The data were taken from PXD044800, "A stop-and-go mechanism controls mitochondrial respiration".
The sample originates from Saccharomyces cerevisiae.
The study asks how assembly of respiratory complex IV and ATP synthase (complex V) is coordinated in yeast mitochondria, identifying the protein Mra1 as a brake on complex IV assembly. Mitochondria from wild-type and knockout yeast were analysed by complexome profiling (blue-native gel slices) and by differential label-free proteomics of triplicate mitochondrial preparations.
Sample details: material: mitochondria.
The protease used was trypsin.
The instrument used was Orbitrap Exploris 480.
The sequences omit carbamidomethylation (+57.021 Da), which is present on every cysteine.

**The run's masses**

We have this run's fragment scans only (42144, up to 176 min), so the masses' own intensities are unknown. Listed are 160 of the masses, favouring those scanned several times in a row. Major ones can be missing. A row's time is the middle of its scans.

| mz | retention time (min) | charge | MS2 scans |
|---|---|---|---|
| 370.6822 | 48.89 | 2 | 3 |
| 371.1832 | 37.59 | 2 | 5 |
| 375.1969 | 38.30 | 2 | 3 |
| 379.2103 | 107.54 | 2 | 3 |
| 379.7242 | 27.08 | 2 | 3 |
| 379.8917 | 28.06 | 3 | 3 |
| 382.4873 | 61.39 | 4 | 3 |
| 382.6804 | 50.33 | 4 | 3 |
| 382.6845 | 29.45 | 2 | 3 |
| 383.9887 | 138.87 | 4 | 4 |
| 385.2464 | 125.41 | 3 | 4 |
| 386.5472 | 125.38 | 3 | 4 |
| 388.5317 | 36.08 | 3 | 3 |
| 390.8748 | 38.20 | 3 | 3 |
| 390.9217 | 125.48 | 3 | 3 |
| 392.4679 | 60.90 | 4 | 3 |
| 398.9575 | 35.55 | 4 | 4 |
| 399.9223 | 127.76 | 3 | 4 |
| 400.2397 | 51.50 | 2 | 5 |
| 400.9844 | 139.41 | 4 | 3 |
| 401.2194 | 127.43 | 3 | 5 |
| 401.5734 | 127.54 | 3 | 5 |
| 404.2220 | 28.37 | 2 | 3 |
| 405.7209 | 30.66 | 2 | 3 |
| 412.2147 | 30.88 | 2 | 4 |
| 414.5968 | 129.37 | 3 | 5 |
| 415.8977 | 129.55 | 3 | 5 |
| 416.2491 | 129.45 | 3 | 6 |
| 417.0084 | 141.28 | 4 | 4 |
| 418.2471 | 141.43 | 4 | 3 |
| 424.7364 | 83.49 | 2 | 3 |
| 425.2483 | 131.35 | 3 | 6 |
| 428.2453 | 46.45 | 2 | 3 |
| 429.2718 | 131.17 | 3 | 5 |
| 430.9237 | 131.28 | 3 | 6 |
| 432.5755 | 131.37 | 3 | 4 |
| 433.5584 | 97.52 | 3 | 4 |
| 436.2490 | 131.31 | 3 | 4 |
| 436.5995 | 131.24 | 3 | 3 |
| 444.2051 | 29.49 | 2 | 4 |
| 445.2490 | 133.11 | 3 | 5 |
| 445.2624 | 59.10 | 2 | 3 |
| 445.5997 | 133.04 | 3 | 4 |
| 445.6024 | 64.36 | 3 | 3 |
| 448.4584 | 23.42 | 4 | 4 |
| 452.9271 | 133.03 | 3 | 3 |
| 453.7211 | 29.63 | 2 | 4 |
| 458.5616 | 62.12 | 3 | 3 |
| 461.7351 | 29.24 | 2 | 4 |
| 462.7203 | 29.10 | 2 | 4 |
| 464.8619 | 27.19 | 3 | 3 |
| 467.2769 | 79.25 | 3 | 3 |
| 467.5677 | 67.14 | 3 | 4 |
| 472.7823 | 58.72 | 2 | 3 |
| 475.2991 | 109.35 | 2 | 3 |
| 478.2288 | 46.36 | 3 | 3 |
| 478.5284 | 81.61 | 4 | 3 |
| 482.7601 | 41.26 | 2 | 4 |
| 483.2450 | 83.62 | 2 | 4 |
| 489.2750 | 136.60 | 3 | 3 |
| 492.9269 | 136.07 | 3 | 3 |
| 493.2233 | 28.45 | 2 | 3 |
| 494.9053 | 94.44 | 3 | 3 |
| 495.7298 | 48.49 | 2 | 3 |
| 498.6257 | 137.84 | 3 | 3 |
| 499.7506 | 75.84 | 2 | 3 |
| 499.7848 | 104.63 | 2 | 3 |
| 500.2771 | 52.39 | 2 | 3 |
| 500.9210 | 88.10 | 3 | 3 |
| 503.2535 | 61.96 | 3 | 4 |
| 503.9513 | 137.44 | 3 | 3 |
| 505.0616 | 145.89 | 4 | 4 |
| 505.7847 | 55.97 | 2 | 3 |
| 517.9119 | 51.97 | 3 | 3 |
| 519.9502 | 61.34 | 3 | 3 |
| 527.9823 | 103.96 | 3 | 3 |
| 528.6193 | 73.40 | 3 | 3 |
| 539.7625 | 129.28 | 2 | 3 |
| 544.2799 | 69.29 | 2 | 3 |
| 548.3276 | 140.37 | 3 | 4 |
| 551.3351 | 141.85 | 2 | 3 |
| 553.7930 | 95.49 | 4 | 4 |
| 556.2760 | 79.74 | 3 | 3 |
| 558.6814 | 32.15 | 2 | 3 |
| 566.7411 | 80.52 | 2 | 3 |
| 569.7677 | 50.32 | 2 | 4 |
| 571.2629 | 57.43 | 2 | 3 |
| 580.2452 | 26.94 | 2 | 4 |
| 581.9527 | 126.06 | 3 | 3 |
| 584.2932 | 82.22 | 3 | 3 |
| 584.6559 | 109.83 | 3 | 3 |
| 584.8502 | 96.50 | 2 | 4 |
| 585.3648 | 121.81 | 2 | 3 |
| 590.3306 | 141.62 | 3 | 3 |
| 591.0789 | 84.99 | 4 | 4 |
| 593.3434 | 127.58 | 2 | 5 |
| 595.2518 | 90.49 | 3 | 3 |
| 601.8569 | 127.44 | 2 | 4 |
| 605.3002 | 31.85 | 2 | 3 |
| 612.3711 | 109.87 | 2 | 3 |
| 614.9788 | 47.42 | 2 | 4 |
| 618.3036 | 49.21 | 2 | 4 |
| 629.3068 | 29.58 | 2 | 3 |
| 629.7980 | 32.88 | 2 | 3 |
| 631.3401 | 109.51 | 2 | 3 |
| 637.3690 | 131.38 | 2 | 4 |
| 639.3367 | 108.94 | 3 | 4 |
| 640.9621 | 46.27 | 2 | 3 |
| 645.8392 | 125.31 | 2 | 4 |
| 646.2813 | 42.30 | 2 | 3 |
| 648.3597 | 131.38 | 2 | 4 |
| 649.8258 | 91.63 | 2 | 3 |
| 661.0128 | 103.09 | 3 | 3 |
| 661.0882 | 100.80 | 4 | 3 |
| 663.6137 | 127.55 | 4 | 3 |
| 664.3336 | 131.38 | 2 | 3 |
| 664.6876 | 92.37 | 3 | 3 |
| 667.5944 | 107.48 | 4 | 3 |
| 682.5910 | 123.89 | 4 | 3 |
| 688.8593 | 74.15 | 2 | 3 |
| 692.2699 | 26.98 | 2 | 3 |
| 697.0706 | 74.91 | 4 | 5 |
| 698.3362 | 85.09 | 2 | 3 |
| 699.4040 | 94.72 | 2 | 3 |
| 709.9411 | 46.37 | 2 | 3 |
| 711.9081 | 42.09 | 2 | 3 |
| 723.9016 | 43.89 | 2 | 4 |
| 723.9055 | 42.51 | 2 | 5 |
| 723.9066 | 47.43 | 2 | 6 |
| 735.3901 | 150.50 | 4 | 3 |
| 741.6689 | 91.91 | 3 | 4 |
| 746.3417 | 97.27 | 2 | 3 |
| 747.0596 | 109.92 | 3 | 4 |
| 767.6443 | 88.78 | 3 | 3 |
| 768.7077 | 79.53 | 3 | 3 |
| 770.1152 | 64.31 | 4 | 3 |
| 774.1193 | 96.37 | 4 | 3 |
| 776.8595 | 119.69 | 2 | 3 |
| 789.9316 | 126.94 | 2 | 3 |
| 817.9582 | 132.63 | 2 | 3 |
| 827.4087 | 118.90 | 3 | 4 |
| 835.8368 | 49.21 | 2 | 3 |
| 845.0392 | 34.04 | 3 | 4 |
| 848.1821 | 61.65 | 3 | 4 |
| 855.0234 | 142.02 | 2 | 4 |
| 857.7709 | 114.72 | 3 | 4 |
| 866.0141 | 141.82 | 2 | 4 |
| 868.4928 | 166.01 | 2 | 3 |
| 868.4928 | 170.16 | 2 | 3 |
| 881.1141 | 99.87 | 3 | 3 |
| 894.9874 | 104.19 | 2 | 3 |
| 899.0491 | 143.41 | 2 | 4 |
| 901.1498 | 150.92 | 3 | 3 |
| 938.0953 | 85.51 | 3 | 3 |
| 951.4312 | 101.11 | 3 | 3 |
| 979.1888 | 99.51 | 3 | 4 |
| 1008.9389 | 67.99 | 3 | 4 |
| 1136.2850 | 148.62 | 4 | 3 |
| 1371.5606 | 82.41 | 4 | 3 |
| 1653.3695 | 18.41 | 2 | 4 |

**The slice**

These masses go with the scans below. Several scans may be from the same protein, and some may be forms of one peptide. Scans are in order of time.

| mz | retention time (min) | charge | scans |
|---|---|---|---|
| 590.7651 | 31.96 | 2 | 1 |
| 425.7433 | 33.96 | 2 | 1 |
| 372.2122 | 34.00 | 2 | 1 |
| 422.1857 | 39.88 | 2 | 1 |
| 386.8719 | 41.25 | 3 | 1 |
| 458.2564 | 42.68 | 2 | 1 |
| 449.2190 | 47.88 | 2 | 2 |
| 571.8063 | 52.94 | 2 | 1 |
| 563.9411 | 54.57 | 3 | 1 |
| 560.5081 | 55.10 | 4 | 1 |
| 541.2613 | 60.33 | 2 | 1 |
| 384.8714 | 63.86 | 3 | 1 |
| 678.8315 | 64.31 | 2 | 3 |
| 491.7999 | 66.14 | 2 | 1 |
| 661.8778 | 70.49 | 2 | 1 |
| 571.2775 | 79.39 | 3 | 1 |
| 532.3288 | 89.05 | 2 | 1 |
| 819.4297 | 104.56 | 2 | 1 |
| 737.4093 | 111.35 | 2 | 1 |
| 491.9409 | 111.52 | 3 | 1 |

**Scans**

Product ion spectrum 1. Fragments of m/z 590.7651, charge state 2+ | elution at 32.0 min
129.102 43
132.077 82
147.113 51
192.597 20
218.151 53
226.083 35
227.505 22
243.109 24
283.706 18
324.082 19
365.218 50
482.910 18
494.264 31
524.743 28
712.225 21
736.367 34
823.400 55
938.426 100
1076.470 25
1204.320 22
Best candidate: NQDSNQEFAK (99%)
Source protein: Dolichyl-diphosphooligosaccharide--protein glycosyltransferase subunit WBP1 (WBP1, P33767)
Peak assignments: [(938.426, "y8"), (823.400, "y7"), (218.151, "y2"), (147.113, "y1"), (365.218, "y3"), (129.102, "y1-H2O"), (226.083, "b2-NH3"), (736.367, "y6"), (494.264, "y4"), (524.743, "y9-H2O²⁺"), (243.109, "b2")]

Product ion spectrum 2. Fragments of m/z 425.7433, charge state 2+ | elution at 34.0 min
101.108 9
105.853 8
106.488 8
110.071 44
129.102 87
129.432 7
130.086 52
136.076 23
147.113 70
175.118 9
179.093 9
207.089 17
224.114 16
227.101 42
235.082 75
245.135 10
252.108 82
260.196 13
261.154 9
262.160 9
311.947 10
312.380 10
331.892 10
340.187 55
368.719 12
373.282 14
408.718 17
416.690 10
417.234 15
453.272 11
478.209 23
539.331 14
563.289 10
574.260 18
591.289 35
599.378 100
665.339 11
Best candidate: NHPEIIK (98%)
Source protein: Glycerol-3-phosphate O-acyltransferase 2 (GPT2, P36148)
Peak assignments: [(599.378, "y5"), (129.102, "y1-H2O"), (252.108, "b2"), (235.082, "b2-NH3"), (147.113, "y1"), (340.187, "internal PEI"), (130.086, "y1-NH3"), (110.071, "H immonium"), (227.101, "internal PE"), (591.289, "b5"), (478.209, "b4"), (574.260, "b5-NH3"), (224.114, "a2"), (417.234, "precursor-NH3²⁺"), (373.282, "y3"), (260.196, "y2"), (368.719, "y6²⁺"), (453.272, "internal PEII"), (101.108, "K immonium")]

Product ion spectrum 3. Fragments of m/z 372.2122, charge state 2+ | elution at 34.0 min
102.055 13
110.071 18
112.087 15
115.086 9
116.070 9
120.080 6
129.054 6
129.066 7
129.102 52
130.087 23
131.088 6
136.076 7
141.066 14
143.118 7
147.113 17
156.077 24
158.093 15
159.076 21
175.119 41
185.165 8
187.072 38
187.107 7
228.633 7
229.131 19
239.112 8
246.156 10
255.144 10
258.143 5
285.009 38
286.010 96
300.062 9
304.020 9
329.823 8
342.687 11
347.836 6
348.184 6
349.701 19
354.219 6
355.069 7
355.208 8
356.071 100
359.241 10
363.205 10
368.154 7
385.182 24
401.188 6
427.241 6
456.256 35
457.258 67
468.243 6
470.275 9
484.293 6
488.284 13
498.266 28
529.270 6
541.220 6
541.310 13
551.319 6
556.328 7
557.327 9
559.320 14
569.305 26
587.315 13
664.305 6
Best candidate: [Formyl]-GGKNLAR (85%)
Source protein: Dolichyl-diphosphooligosaccharide--protein glycosyltransferase subunit WBP1 (WBP1, P33767)
Peak assignments: [(175.119, "y1"), (456.256, "y4-NH3"), (498.266, "b5"), (569.305, "b6"), (385.182, "b4"), (229.131, "y2-NH3"), (158.093, "y1-NH3"), (112.087, "R-NH3 immonium"), (541.310, "a6"), (359.241, "y3"), (363.205, "precursor-H2O²⁺"), (246.156, "y2"), (470.275, "a5"), (228.633, "y4-NH3²⁺"), (368.154, "b4-NH3")]

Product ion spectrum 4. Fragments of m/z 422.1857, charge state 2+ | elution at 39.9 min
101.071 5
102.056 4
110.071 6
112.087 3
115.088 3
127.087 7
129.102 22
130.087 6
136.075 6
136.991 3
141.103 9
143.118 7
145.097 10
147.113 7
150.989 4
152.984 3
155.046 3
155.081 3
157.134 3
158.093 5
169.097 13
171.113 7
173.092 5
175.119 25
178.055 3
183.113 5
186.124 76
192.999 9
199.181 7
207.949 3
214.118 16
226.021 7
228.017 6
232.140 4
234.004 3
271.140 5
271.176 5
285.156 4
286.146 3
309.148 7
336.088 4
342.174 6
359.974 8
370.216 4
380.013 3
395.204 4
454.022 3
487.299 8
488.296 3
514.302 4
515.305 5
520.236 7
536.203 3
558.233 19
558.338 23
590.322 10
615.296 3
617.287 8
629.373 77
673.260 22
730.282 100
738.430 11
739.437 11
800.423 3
Best candidate: LGDM[Dioxidation]YGR (90%)
Source protein: High-affinity hexose transporter HXT6 (HXT6, P39003) (or a close relative)
Peak assignments: [(730.282, "y6"), (175.119, "y1"), (673.260, "y5"), (558.233, "y4"), (143.118, "a2"), (171.113, "b2"), (136.075, "Y immonium"), (158.093, "y1-NH3"), (395.204, "y3"), (232.140, "y2"), (336.088, "internal GDM[Dioxidation]"), (112.087, "R-NH3 immonium")]

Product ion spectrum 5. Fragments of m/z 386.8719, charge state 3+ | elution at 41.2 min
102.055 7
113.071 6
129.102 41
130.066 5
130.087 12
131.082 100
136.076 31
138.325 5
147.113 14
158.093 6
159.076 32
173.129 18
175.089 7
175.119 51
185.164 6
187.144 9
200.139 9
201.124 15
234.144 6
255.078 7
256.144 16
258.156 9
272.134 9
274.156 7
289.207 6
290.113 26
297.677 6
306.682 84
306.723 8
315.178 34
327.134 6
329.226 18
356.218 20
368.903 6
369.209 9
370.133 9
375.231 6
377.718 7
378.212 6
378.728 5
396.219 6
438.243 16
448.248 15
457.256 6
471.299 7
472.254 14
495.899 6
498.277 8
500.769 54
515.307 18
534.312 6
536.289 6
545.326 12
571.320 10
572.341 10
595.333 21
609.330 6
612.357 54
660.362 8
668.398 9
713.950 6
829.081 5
Best candidate: SASW[Oxidation]VPPSRR (90%)
Source protein: High-affinity hexose transporter HXT6 (HXT6, P39003) (or a close relative)
Peak assignments: [(131.082, "a2"), (306.682, "y5²⁺"), (612.357, "y5"), (500.769, "y8²⁺"), (175.119, "y1"), (159.076, "b2"), (290.113, "internal SW[Oxidation]"), (595.333, "y5-NH3"), (356.218, "y6²⁺"), (515.307, "y4"), (438.243, "internal PPSR"), (448.248, "y7-H2O²⁺"), (258.156, "y4²⁺"), (498.277, "y4-NH3"), (158.093, "y1-NH3"), (457.256, "y7²⁺"), (297.677, "y5-H2O²⁺"), (536.289, "y9²⁺")]

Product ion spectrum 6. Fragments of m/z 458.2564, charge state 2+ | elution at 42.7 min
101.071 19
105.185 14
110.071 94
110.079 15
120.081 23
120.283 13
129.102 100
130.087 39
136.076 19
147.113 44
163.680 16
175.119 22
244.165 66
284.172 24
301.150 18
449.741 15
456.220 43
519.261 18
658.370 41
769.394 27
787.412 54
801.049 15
Best candidate: KEFNLHK (99%)
Source protein: Isocitrate dehydrogenase [NADP], mitochondrial (IDP1, P21954)
Peak assignments: [(129.102, "y1-H2O"), (110.071, "H immonium"), (787.412, "y6"), (147.113, "y1"), (658.370, "y5"), (130.087, "y1-NH3"), (769.394, "b6"), (284.172, "y2"), (120.081, "F immonium"), (519.261, "b4"), (449.741, "precursor-NH3²⁺")]

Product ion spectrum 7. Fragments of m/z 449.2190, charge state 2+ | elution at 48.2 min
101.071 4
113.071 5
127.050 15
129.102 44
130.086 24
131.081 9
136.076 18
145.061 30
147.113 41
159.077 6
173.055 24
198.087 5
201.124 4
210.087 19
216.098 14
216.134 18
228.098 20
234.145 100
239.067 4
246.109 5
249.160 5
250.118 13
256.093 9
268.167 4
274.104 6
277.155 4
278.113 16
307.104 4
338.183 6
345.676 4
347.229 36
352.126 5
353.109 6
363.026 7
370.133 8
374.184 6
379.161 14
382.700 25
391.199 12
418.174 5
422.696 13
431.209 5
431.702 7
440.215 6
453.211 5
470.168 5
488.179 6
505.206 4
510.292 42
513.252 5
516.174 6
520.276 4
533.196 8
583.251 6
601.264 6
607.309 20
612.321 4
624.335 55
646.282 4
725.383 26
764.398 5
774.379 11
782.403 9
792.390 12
Best candidate: DGTNYLSK (99%)
Source protein: High-affinity hexose transporter HXT6 (HXT6, P39003) (or a close relative)
Peak assignments: [(234.145, "y2"), (624.335, "y5"), (129.102, "y1-H2O"), (510.292, "y4"), (147.113, "y1"), (347.229, "y3"), (145.061, "a2"), (725.383, "y6"), (382.700, "y7-H2O²⁺"), (130.086, "y1-NH3"), (173.055, "b2"), (607.309, "y5-NH3"), (216.134, "y2-H2O"), (136.076, "Y immonium"), (278.113, "internal NY"), (216.098, "internal TN"), (379.161, "internal TNY"), (250.118, "internal NY-CO"), (391.199, "internal NYL"), (256.093, "b3-H2O"), (782.403, "y7"), (131.081, "internal GT-CO"), (370.133, "b4-H2O"), (533.196, "b5-H2O"), (274.104, "b3"), (159.077, "internal GT"), (440.215, "precursor-H2O²⁺"), (249.160, "internal YL-CO"), (764.398, "y7-H2O"), (246.109, "a3"), (198.087, "internal TN-H2O"), (277.155, "internal YL"), (646.282, "b6-H2O"), (201.124, "internal LS")]

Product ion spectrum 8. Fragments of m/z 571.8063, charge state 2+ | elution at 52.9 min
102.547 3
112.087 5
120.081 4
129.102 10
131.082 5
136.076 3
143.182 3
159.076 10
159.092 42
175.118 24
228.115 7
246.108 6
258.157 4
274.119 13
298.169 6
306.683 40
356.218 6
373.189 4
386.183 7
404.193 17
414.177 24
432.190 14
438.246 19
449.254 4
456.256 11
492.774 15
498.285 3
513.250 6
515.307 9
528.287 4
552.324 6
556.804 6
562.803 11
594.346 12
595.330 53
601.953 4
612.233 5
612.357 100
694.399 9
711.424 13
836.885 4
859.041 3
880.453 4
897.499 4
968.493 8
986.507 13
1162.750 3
Against scan 5, the neutral mass is about 16.00 Da lighter. Shared peaks include that scan's b2, y1, y4, y5, y5²⁺ and y6²⁺. Shifted by that mass, divided by the ion's charge: scan 5's y7²⁺ to 449.254, y8²⁺ to 492.774, y9²⁺ to 528.287.
Best candidate: SASWVPPSRR (99%)
Source protein: High-affinity hexose transporter HXT6 (HXT6, P39003) (or a close relative)
Peak assignments: [(612.357, "y5"), (595.330, "y5-NH3"), (159.092, "W immonium"), (306.683, "y5²⁺"), (414.177, "b4-H2O"), (175.118, "y1"), (438.246, "internal PPSR"), (404.193, "a4"), (492.774, "y8²⁺"), (432.190, "b4"), (274.119, "internal SW"), (711.424, "y6"), (594.346, "y5-H2O"), (562.803, "precursor-H2O²⁺"), (159.076, "b2"), (515.307, "y4"), (694.399, "y6-NH3"), (968.493, "b9"), (246.108, "b3"), (513.250, "b5-H2O"), (298.169, "y5-NH3²⁺"), (356.218, "y6²⁺"), (131.082, "a2"), (112.087, "R-NH3 immonium"), (449.254, "y7²⁺"), (897.499, "y7"), (373.189, "internal SWV"), (528.287, "y9²⁺"), (498.285, "y4-NH3")]

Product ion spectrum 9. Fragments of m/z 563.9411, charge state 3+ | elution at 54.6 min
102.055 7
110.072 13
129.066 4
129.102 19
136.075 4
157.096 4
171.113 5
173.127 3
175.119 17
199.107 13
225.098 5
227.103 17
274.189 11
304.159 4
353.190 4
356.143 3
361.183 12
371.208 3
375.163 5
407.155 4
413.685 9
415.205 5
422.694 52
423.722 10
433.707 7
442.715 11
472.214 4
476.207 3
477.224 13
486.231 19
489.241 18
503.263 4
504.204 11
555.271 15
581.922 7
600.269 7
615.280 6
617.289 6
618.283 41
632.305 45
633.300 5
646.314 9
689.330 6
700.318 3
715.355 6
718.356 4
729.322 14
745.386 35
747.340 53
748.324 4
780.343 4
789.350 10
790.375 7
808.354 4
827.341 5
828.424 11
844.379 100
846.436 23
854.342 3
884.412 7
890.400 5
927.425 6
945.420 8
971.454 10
Best candidate: KPYNELTPEEQGER (99%)
Source protein: Mitochondrial import inner membrane translocase subunit TIM22 (TIM22, Q12328)
Peak assignments: [(844.379, "y7"), (422.694, "y7²⁺"), (632.305, "b5"), (618.283, "y5"), (745.386, "b6"), (846.436, "b7"), (486.231, "b4-NH3"), (489.241, "y4"), (175.119, "y1"), (227.103, "internal PE"), (729.322, "y6-H2O"), (199.107, "internal TP"), (361.183, "y3"), (828.424, "b7-H2O"), (423.722, "b7²⁺"), (413.685, "y7-H2O²⁺"), (945.420, "y8"), (102.055, "E immonium"), (600.269, "y5-H2O"), (617.289, "internal PYNEL"), (615.280, "b5-NH3"), (927.425, "y8-H2O"), (415.205, "b7-NH3²⁺"), (375.163, "internal PYN"), (171.113, "internal TP-CO"), (503.263, "b4"), (472.214, "y4-NH3"), (136.075, "Y immonium"), (304.159, "y2"), (407.155, "internal YNE"), (371.208, "b3-H2O"), (356.143, "internal PEE")]

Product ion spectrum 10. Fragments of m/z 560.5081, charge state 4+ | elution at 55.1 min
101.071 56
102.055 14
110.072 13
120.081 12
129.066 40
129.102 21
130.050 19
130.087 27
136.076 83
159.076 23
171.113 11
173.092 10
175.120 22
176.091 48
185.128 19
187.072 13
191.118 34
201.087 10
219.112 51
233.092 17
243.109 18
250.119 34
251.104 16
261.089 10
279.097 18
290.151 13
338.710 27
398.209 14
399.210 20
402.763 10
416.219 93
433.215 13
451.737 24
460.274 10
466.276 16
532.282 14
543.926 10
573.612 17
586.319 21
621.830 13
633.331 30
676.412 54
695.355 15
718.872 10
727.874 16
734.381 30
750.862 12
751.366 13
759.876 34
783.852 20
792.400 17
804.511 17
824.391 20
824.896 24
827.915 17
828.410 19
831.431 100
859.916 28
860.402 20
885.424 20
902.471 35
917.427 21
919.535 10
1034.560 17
Best candidate: GANYDAEEM[Oxidation]AHDDKPLYKR (99%)
Source protein: High-affinity hexose transporter HXT6 (HXT6, P39003)
Peak assignments: [(136.076, "Y immonium"), (101.071, "a2"), (676.412, "y5"), (129.066, "b2"), (759.876, "y12²⁺"), (859.916, "y14²⁺"), (338.710, "y5²⁺"), (824.896, "y13²⁺+i"), (175.120, "y1"), (586.319, "y9²⁺"), (917.427, "y15²⁺"), (885.424, "y15-CH4SO²⁺"), (824.391, "y13²⁺"), (828.410, "y14-CH4SO²⁺+i"), (243.109, "b3"), (573.612, "y14³⁺"), (804.511, "y6"), (1034.560, "y8"), (792.400, "y13-CH4SO²⁺"), (827.915, "y14-CH4SO²⁺"), (727.874, "y12-CH4SO²⁺"), (466.276, "y3"), (695.355, "y11²⁺"), (102.055, "E immonium"), (110.072, "H immonium"), (621.830, "y10²⁺"), (751.366, "y12-NH3²⁺"), (750.862, "y12-H2O²⁺"), (919.535, "y7"), (460.274, "y7²⁺"), (402.763, "y6²⁺")]

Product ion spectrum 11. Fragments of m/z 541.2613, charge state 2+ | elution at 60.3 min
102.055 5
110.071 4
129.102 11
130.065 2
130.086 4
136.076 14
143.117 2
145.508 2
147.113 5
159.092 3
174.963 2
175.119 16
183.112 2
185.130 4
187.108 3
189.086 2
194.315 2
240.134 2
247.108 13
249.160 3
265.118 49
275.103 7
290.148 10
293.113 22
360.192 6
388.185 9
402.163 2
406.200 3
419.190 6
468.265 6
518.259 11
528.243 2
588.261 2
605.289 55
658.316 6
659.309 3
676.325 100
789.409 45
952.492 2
Best candidate: EYIASVEDR (99%)
Source protein: 3-methyl-2-oxobutanoate hydroxymethyltransferase (ECM31, P38122)
Peak assignments: [(676.325, "y6"), (605.289, "y5"), (265.118, "a2"), (789.409, "y7"), (293.113, "b2"), (175.119, "y1"), (136.076, "Y immonium"), (518.259, "y4"), (290.148, "y2"), (388.185, "b3-H2O"), (275.103, "b2-H2O"), (419.190, "y3"), (658.316, "y6-H2O"), (102.055, "a1"), (185.130, "internal IA"), (187.108, "internal SV"), (659.309, "y6-NH3"), (406.200, "b3"), (952.492, "y8"), (402.163, "y3-NH3"), (588.261, "y5-NH3")]

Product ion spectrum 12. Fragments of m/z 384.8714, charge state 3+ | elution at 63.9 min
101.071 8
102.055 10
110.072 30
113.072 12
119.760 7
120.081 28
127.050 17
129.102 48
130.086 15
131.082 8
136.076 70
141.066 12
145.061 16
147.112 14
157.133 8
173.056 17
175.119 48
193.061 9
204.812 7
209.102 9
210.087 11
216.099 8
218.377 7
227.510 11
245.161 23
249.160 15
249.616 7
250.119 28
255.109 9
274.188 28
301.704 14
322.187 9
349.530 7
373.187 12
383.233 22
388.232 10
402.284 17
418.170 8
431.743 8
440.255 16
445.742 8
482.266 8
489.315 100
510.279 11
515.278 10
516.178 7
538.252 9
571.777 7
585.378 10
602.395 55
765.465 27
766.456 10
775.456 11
Relative to scan 7, the neutral mass is about 255.17 Da heavier. Shared peaks include scan 7's b2. Moved by the same mass: scan 7's y1 to 402.284 (y3 here), y2 to 489.315 (y4 here), y3 to 602.395 (y5 here), y4 to 765.465 (y6 here).
Best candidate: DGTNYLSKVR (99%)
Source protein: High-affinity hexose transporter HXT6 (HXT6, P39003) (or a close relative)
Peak assignments: [(489.315, "y4"), (136.076, "Y immonium"), (602.395, "y5"), (175.119, "y1"), (274.188, "y2"), (765.465, "y6"), (245.161, "y4²⁺"), (383.233, "y6²⁺"), (173.056, "b2"), (402.284, "y3"), (145.061, "a2"), (440.255, "y7²⁺"), (301.704, "y5²⁺"), (510.279, "y9-H2O²⁺"), (585.378, "y5-NH3"), (216.099, "internal TN"), (482.266, "y8-NH3²⁺"), (431.743, "y7-NH3²⁺")]

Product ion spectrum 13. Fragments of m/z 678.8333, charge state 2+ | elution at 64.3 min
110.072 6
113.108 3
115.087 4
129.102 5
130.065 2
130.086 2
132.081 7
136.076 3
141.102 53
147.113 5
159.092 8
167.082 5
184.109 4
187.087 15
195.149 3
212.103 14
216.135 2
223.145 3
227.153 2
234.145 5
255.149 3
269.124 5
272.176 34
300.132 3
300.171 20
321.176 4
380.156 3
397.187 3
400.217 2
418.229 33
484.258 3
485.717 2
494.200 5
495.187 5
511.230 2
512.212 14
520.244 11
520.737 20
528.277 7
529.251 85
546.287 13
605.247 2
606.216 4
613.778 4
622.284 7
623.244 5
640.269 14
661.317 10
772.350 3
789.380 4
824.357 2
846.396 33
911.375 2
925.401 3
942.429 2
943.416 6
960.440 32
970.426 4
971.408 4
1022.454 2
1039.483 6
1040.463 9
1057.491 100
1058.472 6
Best candidate: LWPNGQDQPSSK (99%)
Source protein: High-affinity hexose transporter HXT6 (HXT6, P39003) (or a close relative)
Peak assignments: [(1057.491, "y10"), (529.251, "y10²⁺"), (272.176, "a2"), (418.229, "y4"), (846.396, "y8"), (960.440, "y9"), (520.737, "y10-NH3²⁺"), (300.171, "b2"), (640.269, "internal PNGQDQ"), (212.103, "internal PN"), (512.212, "internal PNGQD"), (546.287, "y5"), (520.244, "y10-H2O²⁺"), (661.317, "y6"), (1040.463, "y10-NH3"), (159.092, "W immonium"), (528.277, "y5-H2O"), (622.284, "y11²⁺"), (1039.483, "y10-H2O"), (943.416, "y9-NH3"), (269.124, "internal PNG"), (234.145, "y2"), (147.113, "y1"), (129.102, "y1-H2O"), (613.778, "y11-NH3²⁺"), (184.109, "internal PN-CO"), (789.380, "y7"), (321.176, "y3"), (772.350, "y7-NH3"), (300.132, "internal NGQ"), (130.086, "y1-NH3"), (400.217, "y4-H2O"), (942.429, "y9-H2O"), (216.135, "y2-H2O")]

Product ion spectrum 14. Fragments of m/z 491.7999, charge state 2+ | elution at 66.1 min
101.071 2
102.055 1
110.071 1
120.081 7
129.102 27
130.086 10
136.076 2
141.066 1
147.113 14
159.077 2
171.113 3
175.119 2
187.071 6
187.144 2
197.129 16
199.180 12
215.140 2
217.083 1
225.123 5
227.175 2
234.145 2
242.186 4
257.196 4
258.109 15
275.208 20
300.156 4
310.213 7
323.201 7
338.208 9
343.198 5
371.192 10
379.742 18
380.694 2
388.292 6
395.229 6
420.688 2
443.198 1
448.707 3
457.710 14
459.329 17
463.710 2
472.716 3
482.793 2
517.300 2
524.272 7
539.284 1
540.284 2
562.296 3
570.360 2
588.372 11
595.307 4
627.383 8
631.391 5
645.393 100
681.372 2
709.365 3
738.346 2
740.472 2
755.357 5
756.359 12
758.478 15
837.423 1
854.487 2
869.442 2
Best candidate: [Glu->pyro-Glu]-EILEQLKK (75%)
Source protein: Vacuolar aminopeptidase 1 (APE1, P14904), if the peptide is right
Peak assignments: [(645.393, "y5"), (129.102, "y1-H2O"), (275.208, "y2"), (379.742, "y6²⁺"), (197.129, "a2"), (758.478, "y6"), (258.109, "internal EQ"), (147.113, "y1"), (199.180, "internal IL-CO"), (371.192, "internal LEQ"), (130.086, "y1-NH3"), (338.208, "b3"), (627.383, "y5-H2O"), (323.201, "y5²⁺"), (310.213, "a3"), (388.292, "y3"), (225.123, "b2"), (595.307, "b5"), (257.196, "y2-H2O"), (242.186, "internal LK"), (227.175, "internal IL"), (740.472, "y6-H2O"), (101.071, "Q immonium"), (482.793, "precursor-H2O²⁺"), (102.055, "E immonium")]

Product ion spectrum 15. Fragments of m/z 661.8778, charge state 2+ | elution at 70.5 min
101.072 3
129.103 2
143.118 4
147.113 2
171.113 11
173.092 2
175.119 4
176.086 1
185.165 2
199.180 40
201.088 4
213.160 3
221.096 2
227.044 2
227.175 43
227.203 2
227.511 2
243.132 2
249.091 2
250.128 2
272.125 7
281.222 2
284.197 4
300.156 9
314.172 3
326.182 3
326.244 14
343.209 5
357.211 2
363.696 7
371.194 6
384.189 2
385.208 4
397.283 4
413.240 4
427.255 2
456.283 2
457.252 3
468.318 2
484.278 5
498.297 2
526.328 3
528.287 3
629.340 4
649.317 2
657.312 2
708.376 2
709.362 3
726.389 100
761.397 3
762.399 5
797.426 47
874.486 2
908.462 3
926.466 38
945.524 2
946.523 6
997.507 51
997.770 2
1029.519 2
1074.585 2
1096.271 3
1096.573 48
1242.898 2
Best candidate: LIVAEAPTANPAR (99%)
Source protein: Mitochondrial nuclease (NUC1, P08466)
Peak assignments: [(726.389, "y7"), (997.507, "y10"), (1096.573, "y11"), (797.426, "y8"), (227.175, "b2"), (199.180, "a2"), (926.466, "y9"), (326.244, "b3"), (171.113, "internal VA"), (300.156, "internal VAE"), (363.696, "y7²⁺"), (272.125, "internal AEA"), (371.194, "internal VAEA"), (343.209, "y3"), (201.088, "internal AE"), (284.197, "internal IVA"), (397.283, "b4"), (629.340, "y6"), (175.119, "y1"), (413.240, "internal IVAE"), (143.118, "internal VA-CO"), (213.160, "internal IV"), (709.362, "y7-NH3"), (526.328, "b5"), (528.287, "y5"), (326.182, "y3-NH3"), (908.462, "y9-H2O"), (457.252, "y4"), (708.376, "y7-H2O"), (384.189, "internal PTAN"), (173.092, "internal TA"), (185.165, "internal IV-CO")]

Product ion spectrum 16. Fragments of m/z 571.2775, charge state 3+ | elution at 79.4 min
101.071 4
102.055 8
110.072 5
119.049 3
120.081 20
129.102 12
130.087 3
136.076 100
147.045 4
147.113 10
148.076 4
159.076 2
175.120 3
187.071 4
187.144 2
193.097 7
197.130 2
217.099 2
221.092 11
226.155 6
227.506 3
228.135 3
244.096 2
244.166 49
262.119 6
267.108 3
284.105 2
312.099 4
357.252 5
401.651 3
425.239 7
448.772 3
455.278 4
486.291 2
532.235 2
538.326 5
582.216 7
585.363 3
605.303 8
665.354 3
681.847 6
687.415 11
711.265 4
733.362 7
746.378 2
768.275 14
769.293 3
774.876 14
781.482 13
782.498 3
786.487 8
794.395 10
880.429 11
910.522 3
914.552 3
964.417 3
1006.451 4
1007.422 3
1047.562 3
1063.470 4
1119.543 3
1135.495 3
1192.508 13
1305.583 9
Best candidate: YGEGEEHEPVVEIPK (99%)
Source protein: High-affinity hexose transporter HXT6 (HXT6, P39003) (or a close relative)
Peak assignments: [(136.076, "Y immonium"), (244.166, "y2"), (774.876, "y14²⁺"), (781.482, "y7"), (129.102, "y1-H2O"), (221.092, "b2"), (147.113, "y1"), (102.055, "E immonium"), (193.097, "a2"), (425.239, "internal EPVV"), (226.155, "y2-H2O"), (681.847, "y12²⁺"), (110.072, "H immonium"), (357.252, "y3"), (538.326, "internal PVVEI"), (187.071, "internal GE"), (267.108, "internal EH"), (130.087, "y1-NH3"), (910.522, "y8"), (585.363, "y5"), (401.651, "b7²⁺"), (486.291, "y4"), (159.076, "internal GE-CO"), (746.378, "y13²⁺"), (197.130, "internal PV")]

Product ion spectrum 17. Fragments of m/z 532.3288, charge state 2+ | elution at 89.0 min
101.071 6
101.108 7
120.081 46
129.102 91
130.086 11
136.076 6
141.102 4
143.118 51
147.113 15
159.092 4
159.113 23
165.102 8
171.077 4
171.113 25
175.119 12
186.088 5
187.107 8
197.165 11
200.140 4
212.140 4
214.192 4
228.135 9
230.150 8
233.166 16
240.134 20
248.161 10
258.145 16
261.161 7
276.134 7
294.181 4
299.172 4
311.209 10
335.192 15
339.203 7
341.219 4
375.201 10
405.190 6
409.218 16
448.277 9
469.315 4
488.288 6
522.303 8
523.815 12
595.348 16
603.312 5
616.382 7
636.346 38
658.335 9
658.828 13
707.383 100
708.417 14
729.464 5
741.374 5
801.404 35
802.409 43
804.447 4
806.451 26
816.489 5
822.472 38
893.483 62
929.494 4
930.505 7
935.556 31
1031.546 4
Best candidate: KLNLFLSTK (99%)
Source protein: Isocitrate dehydrogenase [NADP], mitochondrial (IDP1, P21954)
Peak assignments: [(129.102, "y1-H2O"), (120.081, "F immonium"), (822.472, "y7"), (935.556, "y8"), (595.348, "y5"), (147.113, "y1"), (335.192, "y3"), (523.815, "precursor-NH3²⁺"), (130.086, "y1-NH3"), (375.201, "internal NLF"), (248.161, "y2"), (448.277, "y4"), (230.150, "y2-H2O"), (616.382, "b5"), (101.108, "a1"), (339.203, "b3-NH3"), (488.288, "internal LNLF"), (729.464, "b6"), (816.489, "b7"), (469.315, "b4"), (341.219, "internal LNL"), (214.192, "a2")]
Likely also present: GLSVANIYAR, 2+, precursor 532.30. Ions: b2 171.113, y1 175.119, b3 258.145, y3 409.218, y4 522.303, y5 636.346, y6 707.383, y7 806.451, y8 893.483

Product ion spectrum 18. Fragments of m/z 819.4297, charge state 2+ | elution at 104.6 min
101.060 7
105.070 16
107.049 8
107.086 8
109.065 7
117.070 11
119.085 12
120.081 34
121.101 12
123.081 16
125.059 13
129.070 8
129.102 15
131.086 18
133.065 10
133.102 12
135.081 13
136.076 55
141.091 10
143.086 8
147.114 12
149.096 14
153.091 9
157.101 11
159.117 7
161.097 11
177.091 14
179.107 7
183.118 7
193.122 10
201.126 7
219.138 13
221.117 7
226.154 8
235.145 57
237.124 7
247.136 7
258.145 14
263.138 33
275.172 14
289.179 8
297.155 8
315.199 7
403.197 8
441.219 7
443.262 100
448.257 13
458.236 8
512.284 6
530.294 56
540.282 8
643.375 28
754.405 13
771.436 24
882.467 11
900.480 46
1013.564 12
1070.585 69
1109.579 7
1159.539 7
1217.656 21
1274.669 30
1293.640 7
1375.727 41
Best candidate: VYTGFGLEQISPAQK (99%)
Source protein: Mitochondrial import inner membrane translocase subunit TIM22 (TIM22, Q12328)
Peak assignments: [(443.262, "y4"), (1070.585, "y10"), (235.145, "a2"), (530.294, "y5"), (136.076, "Y immonium"), (900.480, "y8"), (1375.727, "y13"), (120.081, "F immonium"), (263.138, "b2"), (1274.669, "y12"), (643.375, "y6"), (771.436, "y7"), (1217.656, "y11"), (129.102, "y1-H2O"), (258.145, "y2-NH3"), (275.172, "y2"), (754.405, "y7-NH3"), (147.114, "y1"), (1013.564, "y9"), (882.467, "y8-H2O"), (297.155, "internal PAQ"), (403.197, "b4-H2O"), (512.284, "y5-H2O")]

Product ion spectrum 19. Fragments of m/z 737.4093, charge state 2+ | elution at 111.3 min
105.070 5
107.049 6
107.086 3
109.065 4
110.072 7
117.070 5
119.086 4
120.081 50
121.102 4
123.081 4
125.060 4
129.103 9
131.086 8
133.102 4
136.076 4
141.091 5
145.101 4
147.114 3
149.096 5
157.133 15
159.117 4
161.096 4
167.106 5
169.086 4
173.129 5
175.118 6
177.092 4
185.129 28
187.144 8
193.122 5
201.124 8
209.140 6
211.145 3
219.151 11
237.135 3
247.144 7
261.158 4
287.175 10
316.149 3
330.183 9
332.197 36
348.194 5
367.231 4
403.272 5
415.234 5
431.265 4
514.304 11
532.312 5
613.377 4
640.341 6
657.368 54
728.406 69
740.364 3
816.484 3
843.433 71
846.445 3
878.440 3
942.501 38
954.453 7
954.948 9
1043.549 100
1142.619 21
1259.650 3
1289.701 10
Best candidate: ALFVTVDAPSLGQR (99%)
Source protein: L-lactate dehydrogenase (cytochrome) (CYB2, P00175)
Peak assignments: [(1043.549, "y10"), (843.433, "y8"), (728.406, "y7"), (657.368, "y6"), (120.081, "F immonium"), (942.501, "y9"), (332.197, "b3"), (185.129, "b2"), (1142.619, "y11"), (157.133, "a2"), (514.304, "b5-H2O"), (219.151, "internal FV-CO"), (330.183, "internal FVT-H2O"), (201.124, "internal VT"), (247.144, "internal FV"), (175.118, "y1"), (640.341, "y6-NH3"), (532.312, "b5"), (173.129, "internal VT-CO"), (348.194, "internal FVT"), (403.272, "a4"), (261.158, "internal LF"), (431.265, "b4"), (613.377, "b6-H2O"), (316.149, "internal TVD")]

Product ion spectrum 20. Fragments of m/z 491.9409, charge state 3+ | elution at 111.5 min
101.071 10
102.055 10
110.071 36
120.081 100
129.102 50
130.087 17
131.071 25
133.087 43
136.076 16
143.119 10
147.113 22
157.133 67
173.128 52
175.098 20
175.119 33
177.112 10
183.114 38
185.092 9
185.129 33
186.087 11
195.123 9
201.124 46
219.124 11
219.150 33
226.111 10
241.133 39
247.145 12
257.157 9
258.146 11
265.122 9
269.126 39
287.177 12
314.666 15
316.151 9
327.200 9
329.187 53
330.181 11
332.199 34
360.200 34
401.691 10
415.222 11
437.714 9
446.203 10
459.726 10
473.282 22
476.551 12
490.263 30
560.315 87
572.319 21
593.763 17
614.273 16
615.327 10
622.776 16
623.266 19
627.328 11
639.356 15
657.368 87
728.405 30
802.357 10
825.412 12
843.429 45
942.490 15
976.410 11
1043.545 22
Same neutral mass as scan 19, at another charge and at about the same time. Recurring here: that scan's b2, b3, y1, y6, y7, y8, y9 and y10.
Best candidate: ALFVTVDAPSLGQR (99%)
Source protein: L-lactate dehydrogenase (cytochrome) (CYB2, P00175)
Peak assignments: [(120.081, "F immonium"), (560.315, "y5"), (657.368, "y6"), (157.133, "a2"), (329.187, "y6²⁺"), (173.128, "internal VT-CO"), (201.124, "internal VT"), (843.429, "y8"), (183.114, "internal VT-H2O"), (360.200, "y3"), (332.199, "b3"), (219.150, "internal FV-CO"), (175.119, "y1"), (185.129, "b2"), (728.405, "y7"), (1043.545, "y10"), (473.282, "y4"), (942.490, "y9"), (639.356, "y6-H2O"), (825.412, "y8-H2O"), (247.145, "internal FV"), (186.087, "internal GQ"), (258.146, "internal SLG"), (101.071, "Q immonium"), (185.092, "internal PS"), (316.151, "internal TVD")]

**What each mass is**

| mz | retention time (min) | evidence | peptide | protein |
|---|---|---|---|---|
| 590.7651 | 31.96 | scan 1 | NQDSNQEFAK | WBP1 |
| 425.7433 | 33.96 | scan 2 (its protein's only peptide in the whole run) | NHPEIIK | GPT2 (rests on one peptide) |
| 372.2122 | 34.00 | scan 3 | [Formyl]-GGKNLAR | WBP1 |
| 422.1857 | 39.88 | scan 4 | LGDM[Dioxidation]YGR | HXT6 (or a close relative) |
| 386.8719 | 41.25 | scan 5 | SASW[Oxidation]VPPSRR | HXT6 (or a close relative) |
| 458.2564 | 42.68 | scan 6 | KEFNLHK | IDP1 |
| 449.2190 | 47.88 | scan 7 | DGTNYLSK | HXT6 (or a close relative) |
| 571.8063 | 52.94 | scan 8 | SASWVPPSRR | HXT6 (or a close relative) |
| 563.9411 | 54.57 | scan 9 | KPYNELTPEEQGER | TIM22 |
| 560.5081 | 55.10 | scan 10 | GANYDAEEM[Oxidation]AHDDKPLYKR | HXT6 |
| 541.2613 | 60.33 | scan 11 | EYIASVEDR | ECM31 |
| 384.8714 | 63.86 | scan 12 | DGTNYLSKVR | HXT6 (or a close relative) |
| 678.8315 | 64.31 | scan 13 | LWPNGQDQPSSK | HXT6 (or a close relative) |
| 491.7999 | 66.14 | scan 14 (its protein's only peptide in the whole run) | [Glu->pyro-Glu]-EILEQLKK (uncertain) | APE1, if the peptide is right (rests on one peptide) |
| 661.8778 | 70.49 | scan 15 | LIVAEAPTANPAR | NUC1 |
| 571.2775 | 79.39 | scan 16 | YGEGEEHEPVVEIPK | HXT6 (or a close relative) |
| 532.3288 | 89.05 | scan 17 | KLNLFLSTK | IDP1 |
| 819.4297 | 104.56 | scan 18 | VYTGFGLEQISPAQK | TIM22 |
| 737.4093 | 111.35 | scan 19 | ALFVTVDAPSLGQR | CYB2 |
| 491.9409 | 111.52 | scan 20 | ALFVTVDAPSLGQR | CYB2 |

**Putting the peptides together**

- Scans 1 and 3: 2 peptides of Dolichyl-diphosphooligosaccharide--protein glycosyltransferase subunit WBP1 (WBP1, P33767). These scans cover residues 86-92 and 242-251 of its 430 residues.
- Scans 4, 5, 7, 8, 10, 12, 13 and 16: 7 peptides of High-affinity hexose transporter HXT6 (HXT6, P39003). These scans cover residues 42-56, 105-114, 136-142, 412-423 and 537-565 of its 570 residues. 6 of the peptides could also come from a close relative.
- Scans 6 and 17: 2 peptides of Isocitrate dehydrogenase [NADP], mitochondrial (IDP1, P21954). These scans cover residues 100-106 and 221-229 of its 428 residues.
- Scans 9 and 18: 2 peptides of Mitochondrial import inner membrane translocase subunit TIM22 (TIM22, Q12328). These scans cover residues 2-30 of its 207 residues.